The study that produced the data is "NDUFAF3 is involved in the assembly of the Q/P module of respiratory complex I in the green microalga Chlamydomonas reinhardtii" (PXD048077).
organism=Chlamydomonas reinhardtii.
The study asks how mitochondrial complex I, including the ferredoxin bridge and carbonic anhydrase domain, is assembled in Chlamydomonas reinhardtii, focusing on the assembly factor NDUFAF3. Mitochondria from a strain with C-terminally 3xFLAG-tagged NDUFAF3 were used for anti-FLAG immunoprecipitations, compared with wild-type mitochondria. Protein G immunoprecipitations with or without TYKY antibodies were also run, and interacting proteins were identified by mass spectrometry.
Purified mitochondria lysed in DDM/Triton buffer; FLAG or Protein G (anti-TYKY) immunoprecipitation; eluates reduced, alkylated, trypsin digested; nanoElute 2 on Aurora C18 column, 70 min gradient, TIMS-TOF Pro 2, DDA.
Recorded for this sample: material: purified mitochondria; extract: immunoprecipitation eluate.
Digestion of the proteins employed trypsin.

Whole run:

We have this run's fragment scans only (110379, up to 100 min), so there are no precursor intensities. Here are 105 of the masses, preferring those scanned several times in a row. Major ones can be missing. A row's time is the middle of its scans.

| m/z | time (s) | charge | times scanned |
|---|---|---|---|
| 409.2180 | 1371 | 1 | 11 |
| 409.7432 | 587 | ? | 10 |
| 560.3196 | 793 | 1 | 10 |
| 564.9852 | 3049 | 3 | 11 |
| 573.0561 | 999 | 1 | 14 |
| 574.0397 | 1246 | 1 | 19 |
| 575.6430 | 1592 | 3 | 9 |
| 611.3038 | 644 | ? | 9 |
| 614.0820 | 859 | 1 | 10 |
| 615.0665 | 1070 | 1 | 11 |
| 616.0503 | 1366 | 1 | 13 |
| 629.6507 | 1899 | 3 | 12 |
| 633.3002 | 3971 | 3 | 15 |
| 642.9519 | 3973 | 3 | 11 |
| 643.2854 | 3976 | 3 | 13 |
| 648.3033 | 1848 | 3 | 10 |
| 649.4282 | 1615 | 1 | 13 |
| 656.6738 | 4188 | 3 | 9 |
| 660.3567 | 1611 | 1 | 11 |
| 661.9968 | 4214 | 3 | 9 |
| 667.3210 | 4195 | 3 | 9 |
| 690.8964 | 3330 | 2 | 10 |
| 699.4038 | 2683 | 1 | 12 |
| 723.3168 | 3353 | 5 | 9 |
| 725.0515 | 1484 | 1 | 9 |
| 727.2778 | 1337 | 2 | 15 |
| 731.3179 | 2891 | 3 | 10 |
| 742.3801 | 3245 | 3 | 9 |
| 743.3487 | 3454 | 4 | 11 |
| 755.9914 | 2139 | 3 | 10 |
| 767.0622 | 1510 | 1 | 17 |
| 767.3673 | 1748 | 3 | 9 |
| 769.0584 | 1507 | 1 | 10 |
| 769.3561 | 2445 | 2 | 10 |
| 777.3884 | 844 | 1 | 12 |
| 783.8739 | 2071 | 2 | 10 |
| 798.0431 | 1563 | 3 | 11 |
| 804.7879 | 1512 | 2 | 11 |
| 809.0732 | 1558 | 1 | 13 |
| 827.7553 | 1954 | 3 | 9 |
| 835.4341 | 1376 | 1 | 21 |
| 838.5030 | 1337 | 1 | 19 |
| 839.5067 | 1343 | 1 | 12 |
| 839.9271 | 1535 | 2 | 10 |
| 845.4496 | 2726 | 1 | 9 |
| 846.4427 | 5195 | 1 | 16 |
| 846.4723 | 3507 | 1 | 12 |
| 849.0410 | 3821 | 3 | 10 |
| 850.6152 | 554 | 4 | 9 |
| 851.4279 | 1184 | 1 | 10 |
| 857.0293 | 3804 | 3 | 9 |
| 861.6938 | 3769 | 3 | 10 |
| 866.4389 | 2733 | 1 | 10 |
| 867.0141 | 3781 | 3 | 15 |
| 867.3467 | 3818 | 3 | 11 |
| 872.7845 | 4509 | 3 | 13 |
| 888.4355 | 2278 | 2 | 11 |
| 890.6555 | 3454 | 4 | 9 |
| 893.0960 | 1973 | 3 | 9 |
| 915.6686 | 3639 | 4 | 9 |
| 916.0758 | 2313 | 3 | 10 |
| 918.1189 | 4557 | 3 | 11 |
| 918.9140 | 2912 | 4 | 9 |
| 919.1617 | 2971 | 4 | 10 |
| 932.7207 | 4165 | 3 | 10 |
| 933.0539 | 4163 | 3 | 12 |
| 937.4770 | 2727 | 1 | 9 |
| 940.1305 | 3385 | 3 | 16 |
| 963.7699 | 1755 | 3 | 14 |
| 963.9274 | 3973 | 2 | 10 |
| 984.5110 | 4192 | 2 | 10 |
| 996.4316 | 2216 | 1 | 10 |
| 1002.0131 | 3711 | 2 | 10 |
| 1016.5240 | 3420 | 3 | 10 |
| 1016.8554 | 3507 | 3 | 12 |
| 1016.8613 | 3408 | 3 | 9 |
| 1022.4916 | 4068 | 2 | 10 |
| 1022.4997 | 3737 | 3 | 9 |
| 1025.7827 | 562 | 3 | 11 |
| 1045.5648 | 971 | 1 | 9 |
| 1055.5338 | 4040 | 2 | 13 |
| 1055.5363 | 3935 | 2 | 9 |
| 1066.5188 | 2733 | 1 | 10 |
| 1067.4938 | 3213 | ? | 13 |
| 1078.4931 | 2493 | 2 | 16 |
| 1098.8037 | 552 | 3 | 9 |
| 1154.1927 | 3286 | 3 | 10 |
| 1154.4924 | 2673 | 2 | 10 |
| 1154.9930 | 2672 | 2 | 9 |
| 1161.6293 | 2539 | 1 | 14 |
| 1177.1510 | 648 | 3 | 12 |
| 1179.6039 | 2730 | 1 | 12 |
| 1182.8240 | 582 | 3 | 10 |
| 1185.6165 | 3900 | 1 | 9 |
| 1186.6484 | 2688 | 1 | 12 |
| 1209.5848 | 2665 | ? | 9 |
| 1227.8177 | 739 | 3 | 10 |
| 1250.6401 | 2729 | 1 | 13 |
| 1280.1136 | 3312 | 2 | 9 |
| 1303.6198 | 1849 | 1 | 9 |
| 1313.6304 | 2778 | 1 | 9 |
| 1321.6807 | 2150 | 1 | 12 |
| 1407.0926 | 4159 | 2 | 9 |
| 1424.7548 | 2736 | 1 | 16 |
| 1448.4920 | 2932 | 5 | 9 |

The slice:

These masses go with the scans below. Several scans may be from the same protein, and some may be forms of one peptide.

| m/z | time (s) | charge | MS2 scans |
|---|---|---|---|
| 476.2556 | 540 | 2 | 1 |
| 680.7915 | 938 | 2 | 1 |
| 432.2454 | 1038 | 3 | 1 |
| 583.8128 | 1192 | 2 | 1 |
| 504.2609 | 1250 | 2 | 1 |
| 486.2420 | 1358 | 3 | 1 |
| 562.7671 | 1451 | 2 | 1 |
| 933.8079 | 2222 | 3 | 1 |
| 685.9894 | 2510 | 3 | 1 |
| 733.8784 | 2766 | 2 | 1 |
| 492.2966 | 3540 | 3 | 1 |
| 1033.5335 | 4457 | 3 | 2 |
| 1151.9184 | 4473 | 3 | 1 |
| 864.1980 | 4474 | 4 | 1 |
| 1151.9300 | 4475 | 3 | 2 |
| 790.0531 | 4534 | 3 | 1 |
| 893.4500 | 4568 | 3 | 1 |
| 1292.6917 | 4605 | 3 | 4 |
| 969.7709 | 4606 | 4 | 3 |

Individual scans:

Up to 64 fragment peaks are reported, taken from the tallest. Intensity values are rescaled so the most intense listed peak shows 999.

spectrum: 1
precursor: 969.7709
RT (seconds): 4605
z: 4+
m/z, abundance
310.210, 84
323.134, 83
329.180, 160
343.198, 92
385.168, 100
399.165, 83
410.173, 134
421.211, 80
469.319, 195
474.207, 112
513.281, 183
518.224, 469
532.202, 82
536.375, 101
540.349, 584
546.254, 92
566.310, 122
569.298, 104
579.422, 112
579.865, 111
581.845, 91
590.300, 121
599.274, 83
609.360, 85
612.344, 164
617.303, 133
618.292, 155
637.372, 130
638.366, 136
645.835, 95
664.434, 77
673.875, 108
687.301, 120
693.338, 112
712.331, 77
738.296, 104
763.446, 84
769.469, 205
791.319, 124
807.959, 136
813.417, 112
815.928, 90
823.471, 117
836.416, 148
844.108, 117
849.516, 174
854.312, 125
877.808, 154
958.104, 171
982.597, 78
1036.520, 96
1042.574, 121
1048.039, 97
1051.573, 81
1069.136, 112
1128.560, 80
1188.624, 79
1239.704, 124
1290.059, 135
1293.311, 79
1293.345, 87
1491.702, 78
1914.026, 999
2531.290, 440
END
Candidates:
- LVPLIAGNAPWDVPADYAVPVVDYTDAATILDAPPKK, good
Assigned peaks: 469.32: y4, 540.35: y5, 982.60: y9, 1239.70: y12, 1914.03: y18, 1042.57: y20 2+, 844.11: y24 3+, 310.21: b3, 536.38: b5, 664.43: b7, 849.52: b9, 637.37: y6-H2O, 399.17: int(PWD), 518.22: int(PADYA)

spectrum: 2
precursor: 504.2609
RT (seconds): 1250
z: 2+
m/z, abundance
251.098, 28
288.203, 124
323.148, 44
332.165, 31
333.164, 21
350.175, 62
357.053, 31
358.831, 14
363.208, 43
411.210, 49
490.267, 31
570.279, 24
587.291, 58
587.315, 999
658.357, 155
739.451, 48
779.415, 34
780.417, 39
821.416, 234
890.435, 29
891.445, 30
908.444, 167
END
Candidates:
- VSYAPSDLR, firm
Assigned peaks: 288.20: y2, 490.27: y4, 587.32: y5, 658.36: y6, 821.42: y7, 411.21: y7 2+, 908.44: y8, 350.18: b3, 570.28: y5-NH3, 890.44: y8-H2O, 332.17: b3-H2O, 587.29: b6-H2O, 891.45: y8-H2O 13C

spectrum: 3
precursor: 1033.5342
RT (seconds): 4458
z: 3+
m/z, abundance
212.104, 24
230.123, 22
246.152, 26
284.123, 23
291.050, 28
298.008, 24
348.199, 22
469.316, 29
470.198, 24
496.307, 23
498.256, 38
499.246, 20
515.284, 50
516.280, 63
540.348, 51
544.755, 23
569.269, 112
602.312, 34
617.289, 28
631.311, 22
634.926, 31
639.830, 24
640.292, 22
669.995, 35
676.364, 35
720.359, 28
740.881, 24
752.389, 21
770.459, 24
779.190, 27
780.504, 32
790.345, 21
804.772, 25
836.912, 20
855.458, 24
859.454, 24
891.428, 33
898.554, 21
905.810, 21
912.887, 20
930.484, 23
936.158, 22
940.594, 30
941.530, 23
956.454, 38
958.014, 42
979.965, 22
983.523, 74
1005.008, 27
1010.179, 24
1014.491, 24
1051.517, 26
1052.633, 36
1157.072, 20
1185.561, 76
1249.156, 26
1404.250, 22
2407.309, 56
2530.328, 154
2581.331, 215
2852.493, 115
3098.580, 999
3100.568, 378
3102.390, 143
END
Candidates:
- APWDVPADYAVPVVDYTDAATILDAPPKK, tentative
Assigned peaks: 469.32: y4, 540.35: y5, 859.45: y16 2+, 2530.33: y24, 470.20: b4, 569.27: b5, 1185.56: b11, 3098.58: precursor

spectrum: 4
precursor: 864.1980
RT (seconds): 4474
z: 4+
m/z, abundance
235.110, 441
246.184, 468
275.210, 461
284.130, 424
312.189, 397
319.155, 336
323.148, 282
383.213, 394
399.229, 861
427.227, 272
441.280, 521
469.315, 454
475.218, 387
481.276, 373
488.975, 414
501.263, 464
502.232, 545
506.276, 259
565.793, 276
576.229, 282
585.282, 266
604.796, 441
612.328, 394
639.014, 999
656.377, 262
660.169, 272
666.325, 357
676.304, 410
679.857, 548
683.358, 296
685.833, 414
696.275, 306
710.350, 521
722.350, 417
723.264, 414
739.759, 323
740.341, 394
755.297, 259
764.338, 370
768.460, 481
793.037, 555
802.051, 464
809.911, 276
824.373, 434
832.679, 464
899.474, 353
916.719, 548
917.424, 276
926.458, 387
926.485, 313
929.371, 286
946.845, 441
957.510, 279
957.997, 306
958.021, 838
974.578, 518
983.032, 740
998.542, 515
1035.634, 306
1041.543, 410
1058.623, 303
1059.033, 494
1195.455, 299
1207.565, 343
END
Candidates:
- IAGNAPWDVPADYAVPVVDYTDAATILDAPPKK, good
Assigned peaks: 275.21: y2, 469.32: y4, 768.46: y7, 441.28: y8 2+, 809.91: y15 2+, 957.51: y18 2+, 427.23: b5, 710.35: b7, 1207.57: b12, 1035.63: y10-H2O, 998.54: y19-NH3 2+, 506.28: b6-H2O

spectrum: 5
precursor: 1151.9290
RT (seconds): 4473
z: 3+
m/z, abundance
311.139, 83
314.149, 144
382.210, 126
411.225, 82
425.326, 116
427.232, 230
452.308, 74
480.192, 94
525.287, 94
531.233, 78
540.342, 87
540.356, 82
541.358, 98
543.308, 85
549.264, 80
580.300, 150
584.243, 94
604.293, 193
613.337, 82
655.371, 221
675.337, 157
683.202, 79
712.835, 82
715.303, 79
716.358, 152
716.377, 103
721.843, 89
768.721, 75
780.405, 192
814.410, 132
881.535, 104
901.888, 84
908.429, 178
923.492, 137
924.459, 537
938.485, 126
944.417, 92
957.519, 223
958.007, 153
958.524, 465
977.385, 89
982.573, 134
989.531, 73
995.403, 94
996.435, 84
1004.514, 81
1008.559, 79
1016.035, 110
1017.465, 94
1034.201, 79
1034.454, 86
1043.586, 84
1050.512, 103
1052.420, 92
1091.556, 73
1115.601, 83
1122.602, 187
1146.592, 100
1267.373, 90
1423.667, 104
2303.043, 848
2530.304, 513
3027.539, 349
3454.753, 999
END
Candidates:
- IAGNAPWDVPADYAVPVVDYTDAATILDAPPKK, tentative
Assigned peaks: 540.36: y5, 655.37: y6, 881.54: y8, 957.52: y18 2+, 2530.30: y24, 3027.54: y28, 427.23: b5, 924.46: b9, 1115.60: y21-NH3 2+, 1423.67: b14-H2O, 314.15: int(AGNA), 411.23: int(PVVD), 675.34: int(PVVDYT)

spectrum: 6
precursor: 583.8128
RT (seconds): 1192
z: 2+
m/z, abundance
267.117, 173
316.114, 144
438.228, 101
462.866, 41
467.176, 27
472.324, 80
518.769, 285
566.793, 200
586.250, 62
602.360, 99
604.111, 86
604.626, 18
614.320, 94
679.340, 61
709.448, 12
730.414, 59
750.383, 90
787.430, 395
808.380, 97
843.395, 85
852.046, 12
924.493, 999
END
Candidates:
- LEHGEELLAR, firm
Assigned peaks: 472.32: y4, 730.41: y6, 787.43: y7, 924.49: y8, 808.38: b7, 316.11: int(GEE)

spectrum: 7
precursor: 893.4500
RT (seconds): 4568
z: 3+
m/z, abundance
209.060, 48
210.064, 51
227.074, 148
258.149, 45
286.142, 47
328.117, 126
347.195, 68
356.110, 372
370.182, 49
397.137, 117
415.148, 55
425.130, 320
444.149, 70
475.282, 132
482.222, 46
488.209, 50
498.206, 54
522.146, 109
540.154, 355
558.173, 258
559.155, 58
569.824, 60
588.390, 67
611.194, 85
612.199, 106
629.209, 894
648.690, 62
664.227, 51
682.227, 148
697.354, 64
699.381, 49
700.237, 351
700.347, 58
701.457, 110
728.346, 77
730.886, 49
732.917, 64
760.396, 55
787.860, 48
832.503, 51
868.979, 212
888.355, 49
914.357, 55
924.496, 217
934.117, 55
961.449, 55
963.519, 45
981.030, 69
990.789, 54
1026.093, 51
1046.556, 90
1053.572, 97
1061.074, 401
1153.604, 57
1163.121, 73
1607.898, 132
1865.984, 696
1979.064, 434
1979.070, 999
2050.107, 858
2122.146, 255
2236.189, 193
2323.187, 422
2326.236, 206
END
Candidates:
- EN(-nh3)ESDAAIEEVLDAHLEELIKEAK, tentative
Assigned peaks: 347.20: y3, 475.28: y4, 701.46: y6, 1607.90: y14, 868.98: y15 2+, 1865.98: y16, 1979.07: y17, 2050.11: y18, 1061.07: y19 2+, 2236.19: y20, 2323.19: y21, 356.11: b3, 558.17: b5, 629.21: b6, 700.24: b7, 924.50: y16-H2O 2+, 981.03: y17-H2O 2+, 1153.60: y21-NH3 2+, 425.13: b4-H2O, 540.15: b5-H2O, 611.19: b6-H2O, 682.23: b7-H2O, 328.12: a3

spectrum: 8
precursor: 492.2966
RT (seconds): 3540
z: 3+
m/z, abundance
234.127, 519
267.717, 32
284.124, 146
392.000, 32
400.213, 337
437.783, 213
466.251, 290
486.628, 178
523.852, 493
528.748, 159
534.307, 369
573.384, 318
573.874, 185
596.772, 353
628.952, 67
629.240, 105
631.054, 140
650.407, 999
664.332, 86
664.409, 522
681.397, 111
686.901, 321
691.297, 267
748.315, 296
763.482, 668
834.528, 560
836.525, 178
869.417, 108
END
Candidates:
- (ac)-ASEVVLALPHKLR, good
Assigned peaks: 650.41: y5, 763.48: y6, 834.53: y7, 523.85: y9 2+, 573.38: y10 2+, 486.63: precursor-NH3 3+

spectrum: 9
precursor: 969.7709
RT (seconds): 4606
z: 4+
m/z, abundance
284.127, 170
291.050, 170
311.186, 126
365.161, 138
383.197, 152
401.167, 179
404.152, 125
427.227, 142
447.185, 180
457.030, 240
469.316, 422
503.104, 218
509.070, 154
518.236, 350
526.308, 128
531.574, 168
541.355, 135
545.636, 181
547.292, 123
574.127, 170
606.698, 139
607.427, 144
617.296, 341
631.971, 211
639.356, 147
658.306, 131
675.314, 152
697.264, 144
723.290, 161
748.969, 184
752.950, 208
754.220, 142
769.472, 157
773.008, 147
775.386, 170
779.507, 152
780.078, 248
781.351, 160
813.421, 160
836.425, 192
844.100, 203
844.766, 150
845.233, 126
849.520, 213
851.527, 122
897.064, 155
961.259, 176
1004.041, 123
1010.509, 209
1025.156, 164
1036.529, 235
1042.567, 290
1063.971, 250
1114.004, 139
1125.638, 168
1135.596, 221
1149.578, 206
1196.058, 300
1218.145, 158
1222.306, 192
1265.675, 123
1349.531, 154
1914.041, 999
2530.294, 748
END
The same precursor as scan 1 and at about the same time. Recurring here: that scan's b9, y4, y18, y20 2+ and y24 3+.
Candidates:
- LVPLIAGNAPWDVPADYAVPVVDYTDAATILDAPPKK, tentative
Assigned peaks: 469.32: y4, 1914.04: y18, 1042.57: y20 2+, 2530.29: y24, 1265.68: y24 2+, 844.10: y24 3+, 607.43: b6, 849.52: b9, 284.13: int(PAD), 383.20: int(DVPA), 617.30: int(PADYAV)

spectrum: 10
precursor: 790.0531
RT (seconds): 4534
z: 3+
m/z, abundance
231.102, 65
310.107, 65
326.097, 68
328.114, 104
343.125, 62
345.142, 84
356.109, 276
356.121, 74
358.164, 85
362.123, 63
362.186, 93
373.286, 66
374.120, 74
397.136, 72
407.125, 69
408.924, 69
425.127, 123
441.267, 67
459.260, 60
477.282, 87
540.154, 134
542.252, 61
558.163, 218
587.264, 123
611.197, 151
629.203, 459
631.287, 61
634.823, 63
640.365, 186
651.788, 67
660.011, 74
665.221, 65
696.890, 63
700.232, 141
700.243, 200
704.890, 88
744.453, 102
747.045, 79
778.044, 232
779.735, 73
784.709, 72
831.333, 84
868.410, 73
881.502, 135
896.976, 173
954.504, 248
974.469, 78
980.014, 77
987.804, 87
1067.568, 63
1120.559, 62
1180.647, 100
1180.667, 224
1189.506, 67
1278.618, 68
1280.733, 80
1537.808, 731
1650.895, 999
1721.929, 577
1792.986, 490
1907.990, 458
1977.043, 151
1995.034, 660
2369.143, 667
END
Candidates:
- EN(deam)ESDAAIEEVLDAHLEELIK, good
Assigned peaks: 373.29: y3, 744.45: y6, 881.50: y7, 441.27: y7 2+, 1067.57: y9, 1180.67: y10, 640.37: y11 2+, 704.89: y12 2+, 1537.81: y13, 1650.90: y14, 1721.93: y15, 1792.99: y16, 896.98: y16 2+, 1907.99: y17, 954.50: y17 2+, 1995.03: y18, 374.12: b3, 831.33: b8, 1977.04: y18-H2O, 356.11: b3-H2O, 558.16: b5-H2O, 629.20: b6-H2O, 700.24: b7-H2O, 345.14: int(SDAA), 358.16: int(EEV)

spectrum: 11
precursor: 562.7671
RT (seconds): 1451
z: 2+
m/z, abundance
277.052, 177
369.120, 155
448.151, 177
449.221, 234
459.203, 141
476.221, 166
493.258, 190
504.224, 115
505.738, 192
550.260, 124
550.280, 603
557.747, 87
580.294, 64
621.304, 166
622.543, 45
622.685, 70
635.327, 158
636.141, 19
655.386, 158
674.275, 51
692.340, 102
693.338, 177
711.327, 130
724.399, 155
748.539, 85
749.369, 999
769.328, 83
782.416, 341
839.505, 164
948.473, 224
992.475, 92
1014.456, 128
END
Candidates:
- GGGGFGAAGGFGGR, good
Assigned peaks: 493.26: y5, 550.28: y6, 621.30: y7, 692.34: y8, 749.37: y9, 505.74: y12 2+, 504.22: b7, 476.22: y5-NH3

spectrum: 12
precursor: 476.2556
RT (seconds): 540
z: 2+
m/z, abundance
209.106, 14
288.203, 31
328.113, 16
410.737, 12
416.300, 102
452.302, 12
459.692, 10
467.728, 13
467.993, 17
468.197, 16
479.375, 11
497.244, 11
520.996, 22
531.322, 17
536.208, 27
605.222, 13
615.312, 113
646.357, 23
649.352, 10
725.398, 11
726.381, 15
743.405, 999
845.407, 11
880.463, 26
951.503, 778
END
Candidates:
- AHPDDLRK, firm
Assigned peaks: 416.30: y3, 531.32: y4, 646.36: y5, 743.41: y6, 880.46: y7, 209.11: b2, 536.21: b5, 725.40: y6-H2O, 726.38: y6-NH3, 951.50: precursor, 328.11: int(PDD)

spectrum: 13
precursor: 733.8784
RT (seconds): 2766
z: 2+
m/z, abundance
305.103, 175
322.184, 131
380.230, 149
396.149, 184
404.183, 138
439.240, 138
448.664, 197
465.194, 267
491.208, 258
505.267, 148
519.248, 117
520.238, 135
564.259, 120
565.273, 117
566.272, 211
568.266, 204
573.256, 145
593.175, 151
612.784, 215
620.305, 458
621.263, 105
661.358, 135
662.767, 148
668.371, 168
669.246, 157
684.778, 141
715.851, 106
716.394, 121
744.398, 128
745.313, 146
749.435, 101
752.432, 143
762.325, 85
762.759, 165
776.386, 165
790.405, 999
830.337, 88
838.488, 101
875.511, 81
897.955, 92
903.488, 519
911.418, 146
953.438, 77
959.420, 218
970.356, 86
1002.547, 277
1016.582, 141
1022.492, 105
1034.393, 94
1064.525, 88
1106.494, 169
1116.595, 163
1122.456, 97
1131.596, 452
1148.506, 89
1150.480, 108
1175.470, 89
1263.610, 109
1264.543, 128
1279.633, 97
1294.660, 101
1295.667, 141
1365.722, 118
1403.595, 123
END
Candidates:
- TAYEVLGLDTAASR, firm
Assigned peaks: 505.27: y5, 620.31: y6, 790.41: y8, 903.49: y9, 1002.55: y10, 1131.60: y11, 1294.66: y12, 1365.72: y13, 465.19: b4, 564.26: b5, 1295.67: y12 13C

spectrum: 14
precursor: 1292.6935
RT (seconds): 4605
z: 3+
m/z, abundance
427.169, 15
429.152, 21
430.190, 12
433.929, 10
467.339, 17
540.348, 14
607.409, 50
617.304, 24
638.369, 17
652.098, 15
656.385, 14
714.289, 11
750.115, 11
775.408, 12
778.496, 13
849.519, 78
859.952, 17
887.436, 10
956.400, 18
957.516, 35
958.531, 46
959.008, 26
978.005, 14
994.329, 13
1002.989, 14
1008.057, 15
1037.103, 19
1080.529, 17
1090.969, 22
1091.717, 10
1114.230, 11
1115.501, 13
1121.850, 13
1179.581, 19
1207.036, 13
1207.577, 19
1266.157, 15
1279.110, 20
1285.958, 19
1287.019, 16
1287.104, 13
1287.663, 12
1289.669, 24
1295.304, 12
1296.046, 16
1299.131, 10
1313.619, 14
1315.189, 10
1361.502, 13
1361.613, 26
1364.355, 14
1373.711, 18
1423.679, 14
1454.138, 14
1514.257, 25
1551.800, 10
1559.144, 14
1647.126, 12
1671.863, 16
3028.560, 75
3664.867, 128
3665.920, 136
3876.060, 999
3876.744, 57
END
Candidates:
- LVPLIAGNAPWDVPADYAVPVVDYTDAATILDAPPKK, tentative
Assigned peaks: 540.35: y5, 957.52: y18 2+, 1315.19: y25 2+, 1514.26: y28 2+, 607.41: b6, 778.50: b8, 849.52: b9, 1287.02: precursor-NH3 3+, 3876.06: precursor

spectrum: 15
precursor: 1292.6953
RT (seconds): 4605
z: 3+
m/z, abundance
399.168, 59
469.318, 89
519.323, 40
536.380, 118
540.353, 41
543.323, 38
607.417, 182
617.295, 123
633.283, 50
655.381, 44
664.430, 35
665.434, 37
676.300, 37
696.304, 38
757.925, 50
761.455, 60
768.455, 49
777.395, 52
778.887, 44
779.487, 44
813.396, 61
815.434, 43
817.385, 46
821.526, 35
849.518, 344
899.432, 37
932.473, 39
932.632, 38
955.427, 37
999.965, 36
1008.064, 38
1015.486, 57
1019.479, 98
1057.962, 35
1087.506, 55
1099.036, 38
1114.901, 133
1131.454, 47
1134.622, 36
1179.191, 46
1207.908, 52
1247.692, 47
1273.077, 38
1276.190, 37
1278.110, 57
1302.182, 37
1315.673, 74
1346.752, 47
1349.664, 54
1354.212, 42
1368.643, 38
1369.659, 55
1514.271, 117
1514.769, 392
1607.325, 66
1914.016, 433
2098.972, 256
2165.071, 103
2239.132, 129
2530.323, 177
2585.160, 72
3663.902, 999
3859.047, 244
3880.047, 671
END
The same neutral mass as scan 1, in a different charge state and at about the same time. The peaks in common include scan 1's b5, b7, b9, y4, y5 and y18.
Candidates:
- LVPLIAGNAPWDVPADYAVPVVDYTDAATILDAPPKK, good
Assigned peaks: 469.32: y4, 540.35: y5, 655.38: y6, 768.46: y7, 1914.02: y18, 2530.32: y24, 1514.27: y28 2+, 3663.90: y35, 536.38: b5, 607.42: b6, 664.43: b7, 849.52: b9, 1247.69: b12, 1346.75: b13, 761.46: b8-NH3, 821.53: a9, 399.17: int(PWD), 617.30: int(PADYAV), 1514.77: y28 2+ 13C

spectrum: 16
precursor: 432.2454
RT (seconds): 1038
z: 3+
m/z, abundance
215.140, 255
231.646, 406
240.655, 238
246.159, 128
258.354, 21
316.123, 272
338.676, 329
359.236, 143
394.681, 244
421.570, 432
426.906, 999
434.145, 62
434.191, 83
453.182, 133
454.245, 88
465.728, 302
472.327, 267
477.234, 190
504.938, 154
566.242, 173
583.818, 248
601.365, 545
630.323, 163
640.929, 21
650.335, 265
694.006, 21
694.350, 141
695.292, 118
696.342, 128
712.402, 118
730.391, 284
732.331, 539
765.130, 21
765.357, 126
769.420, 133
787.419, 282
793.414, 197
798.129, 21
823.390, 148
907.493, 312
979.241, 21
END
Candidates:
- KLEHGEELLAR, firm
Assigned peaks: 246.16: y2, 359.24: y3, 472.33: y4, 601.37: y5, 787.42: y7, 583.82: y10 2+, 694.35: b6, 823.39: b7, 712.40: y6-H2O, 769.42: y7-H2O, 338.68: b6-H2O 2+

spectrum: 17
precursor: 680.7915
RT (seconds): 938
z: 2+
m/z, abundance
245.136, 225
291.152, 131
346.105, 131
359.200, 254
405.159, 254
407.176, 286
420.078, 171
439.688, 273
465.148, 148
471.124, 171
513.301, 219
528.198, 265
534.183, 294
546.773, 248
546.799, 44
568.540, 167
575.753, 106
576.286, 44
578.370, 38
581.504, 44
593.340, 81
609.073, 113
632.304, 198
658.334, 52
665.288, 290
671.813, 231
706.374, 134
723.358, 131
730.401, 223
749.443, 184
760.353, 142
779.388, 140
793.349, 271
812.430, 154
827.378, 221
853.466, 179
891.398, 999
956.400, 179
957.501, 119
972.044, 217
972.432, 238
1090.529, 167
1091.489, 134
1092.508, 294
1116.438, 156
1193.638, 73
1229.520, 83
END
Candidates:
- MLC(cam)YQC(cam)EQTK, firm
Assigned peaks: 665.29: y5, 793.35: y6, 956.40: y7, 1116.44: y8, 1229.52: y9, 405.16: b3

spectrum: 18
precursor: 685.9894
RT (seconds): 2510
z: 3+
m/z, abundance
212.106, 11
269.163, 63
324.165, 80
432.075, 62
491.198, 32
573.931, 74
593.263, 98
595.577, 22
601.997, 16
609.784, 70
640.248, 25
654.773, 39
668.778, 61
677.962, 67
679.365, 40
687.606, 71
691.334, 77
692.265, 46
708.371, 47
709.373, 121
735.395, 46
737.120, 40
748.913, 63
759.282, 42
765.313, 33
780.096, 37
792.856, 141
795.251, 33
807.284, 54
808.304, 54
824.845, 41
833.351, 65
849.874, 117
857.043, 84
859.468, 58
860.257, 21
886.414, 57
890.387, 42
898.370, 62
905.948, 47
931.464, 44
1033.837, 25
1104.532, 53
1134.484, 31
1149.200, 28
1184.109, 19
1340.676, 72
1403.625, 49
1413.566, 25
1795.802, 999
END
Candidates:
- FIPNYDAMDEYKKGDHL, good
Assigned peaks: 269.16: y2, 1104.53: y9, 792.86: y13 2+, 849.87: y14 2+, 1795.80: y15, 212.11: y4-H2O 2+, 609.78: y10-NH3 2+, 1403.63: y12-H2O

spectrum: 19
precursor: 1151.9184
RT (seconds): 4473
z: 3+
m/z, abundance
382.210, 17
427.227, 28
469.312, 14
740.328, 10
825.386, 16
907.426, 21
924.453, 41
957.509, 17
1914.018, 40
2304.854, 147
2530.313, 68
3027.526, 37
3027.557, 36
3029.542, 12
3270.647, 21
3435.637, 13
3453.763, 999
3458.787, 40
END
Same neutral mass as scan 4, at another charge and at about the same time. The peaks in common include scan 4's b5, y4 and y18 2+.
Candidates:
- IAGNAPWDVPADYAVPVVDYTDAATILDAPPKK, tentative
Assigned peaks: 469.31: y4, 1914.02: y18, 957.51: y18 2+, 2530.31: y24, 3027.53: y28, 427.23: b5, 825.39: b8, 924.45: b9, 907.43: b9-NH3, 3453.76: precursor

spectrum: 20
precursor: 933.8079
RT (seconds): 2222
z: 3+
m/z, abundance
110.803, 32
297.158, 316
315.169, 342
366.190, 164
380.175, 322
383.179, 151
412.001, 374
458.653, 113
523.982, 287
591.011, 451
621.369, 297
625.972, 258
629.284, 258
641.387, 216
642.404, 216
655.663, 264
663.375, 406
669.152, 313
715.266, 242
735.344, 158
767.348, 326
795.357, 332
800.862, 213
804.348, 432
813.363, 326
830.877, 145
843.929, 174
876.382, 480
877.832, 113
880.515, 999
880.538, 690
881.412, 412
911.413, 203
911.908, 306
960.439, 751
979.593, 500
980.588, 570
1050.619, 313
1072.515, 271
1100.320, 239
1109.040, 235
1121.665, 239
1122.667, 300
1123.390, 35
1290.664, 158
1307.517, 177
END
Candidates:
- AGGGHAAGEEAAAAGPSSASAAAVPAAPAAALAK, tentative
Assigned peaks: 641.39: y7, 880.52: y10, 979.59: y11, 1050.62: y12, 1121.67: y13, 380.18: b5, 804.35: b20 2+, 960.44: b24 2+, 629.28: b16-H2O 2+, 795.36: b20-H2O 2+, 830.88: b21-H2O 2+, 980.59: y11 13C, 1122.67: y13 13C

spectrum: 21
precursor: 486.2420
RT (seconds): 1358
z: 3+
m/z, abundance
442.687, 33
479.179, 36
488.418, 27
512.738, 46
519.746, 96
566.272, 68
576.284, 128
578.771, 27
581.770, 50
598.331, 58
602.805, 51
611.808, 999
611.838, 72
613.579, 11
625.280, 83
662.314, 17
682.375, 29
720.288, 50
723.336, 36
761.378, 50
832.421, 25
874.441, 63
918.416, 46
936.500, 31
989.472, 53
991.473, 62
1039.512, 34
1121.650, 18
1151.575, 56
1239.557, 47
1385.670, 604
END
Candidates:
- AYALRQEFEDSK, good
Assigned peaks: 625.28: y5, 519.75: y8 2+, 1151.58: y9, 576.28: y9 2+, 611.81: y10 2+, 1385.67: y11, 832.42: b7, 602.81: y10-H2O 2+, 479.18: int(FEDS)

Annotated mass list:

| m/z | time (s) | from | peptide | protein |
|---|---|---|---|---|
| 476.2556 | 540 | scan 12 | AHPDDLRK | Mitochondrial NADH:ubiquinone oxidoreductase 19 kDa subunit (Q6QAY3) |
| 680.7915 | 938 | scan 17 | MLC(cam)YQC(cam)EQTK | Uncharacterized protein (A8J091) |
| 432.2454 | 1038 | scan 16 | KLEHGEELLAR | NADH dehydrogenase [ubiquinone] 1 beta subcomplex subunit 9 (Q6UKY8) |
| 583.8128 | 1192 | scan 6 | LEHGEELLAR | NADH dehydrogenase [ubiquinone] 1 beta subcomplex subunit 9 (Q6UKY8) |
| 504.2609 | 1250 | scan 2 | VSYAPSDLR | Mitochondrial NADH:ubiquinone oxidoreductase 19 kDa subunit (Q6QAY3) |
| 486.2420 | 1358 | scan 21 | AYALRQEFEDSK | NADH dehydrogenase [ubiquinone] 1 beta subcomplex subunit 9 (Q6UKY8) |
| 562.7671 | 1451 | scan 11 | GGGGFGAAGGFGGR | - |
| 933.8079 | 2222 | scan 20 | AGGGHAAGEEAAAAGPSSASAAAVPAAPAAALAK (uncertain) | UBX domain-containing protein (A0A2K3DQG3), if the peptide is right |
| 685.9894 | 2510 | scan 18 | FIPNYDAMDEYKKGDHL | NADH dehydrogenase [ubiquinone] 1 beta subcomplex subunit 9 (Q6UKY8) |
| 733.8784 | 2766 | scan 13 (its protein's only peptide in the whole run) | TAYEVLGLDTAASR | J domain-containing protein (A0A2K3DT94) (rests on one peptide) |
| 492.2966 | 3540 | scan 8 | (ac)-ASEVVLALPHKLR | NADH dehydrogenase [ubiquinone] 1 beta subcomplex subunit 9 (Q6UKY8) |
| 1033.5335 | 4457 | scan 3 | APWDVPADYAVPVVDYTDAATILDAPPKK (uncertain) | Mitochondrial NADH:ubiquinone oxidoreductase 18 kDa subunit (Q6UKY3), if the peptide is right |
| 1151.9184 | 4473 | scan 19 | IAGNAPWDVPADYAVPVVDYTDAATILDAPPKK (uncertain) | Mitochondrial NADH:ubiquinone oxidoreductase 18 kDa subunit (Q6UKY3), if the peptide is right |
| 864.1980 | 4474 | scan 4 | IAGNAPWDVPADYAVPVVDYTDAATILDAPPKK | Mitochondrial NADH:ubiquinone oxidoreductase 18 kDa subunit (Q6UKY3) |
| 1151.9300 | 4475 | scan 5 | IAGNAPWDVPADYAVPVVDYTDAATILDAPPKK (uncertain) | Mitochondrial NADH:ubiquinone oxidoreductase 18 kDa subunit (Q6UKY3), if the peptide is right |
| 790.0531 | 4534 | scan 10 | EN(deam)ESDAAIEEVLDAHLEELIK | Mitochondrial NADH:ubiquinone oxidoreductase 18 kDa subunit (Q6UKY3) |
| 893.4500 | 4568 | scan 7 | EN(-nh3)ESDAAIEEVLDAHLEELIKEAK (only a guess) | Mitochondrial NADH:ubiquinone oxidoreductase 18 kDa subunit (Q6UKY3), if the peptide is right |
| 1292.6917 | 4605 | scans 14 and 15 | LVPLIAGNAPWDVPADYAVPVVDYTDAATILDAPPKK | Mitochondrial NADH:ubiquinone oxidoreductase 18 kDa subunit (Q6UKY3) |
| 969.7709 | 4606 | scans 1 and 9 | LVPLIAGNAPWDVPADYAVPVVDYTDAATILDAPPKK | Mitochondrial NADH:ubiquinone oxidoreductase 18 kDa subunit (Q6UKY3) |

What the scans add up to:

- Scans 1, 4, 10 and 15: 3 peptides of Mitochondrial NADH:ubiquinone oxidoreductase 18 kDa subunit (CHLRE_13g568800v5, Q6UKY3). These scans cover residues 101-121 and 129-165 of its 165 residues. Scans 3, 5, 7, 9, 14 and 19 may belong here too.
- Scans 2 and 12: 2 peptides of Mitochondrial NADH:ubiquinone oxidoreductase 19 kDa subunit (CHLRE_09g416150v5, Q6QAY3). These scans cover residues 75-83 and 138-145 of its 207 residues.
- Scans 6, 8, 16, 18 and 21: 5 peptides of NADH dehydrogenase [ubiquinone] 1 beta subcomplex subunit 9 (CHLRE_11g467668v5, Q6UKY8). These scans cover residues 2-14, 40-51, 62-72 and 101-117 of its 117 residues.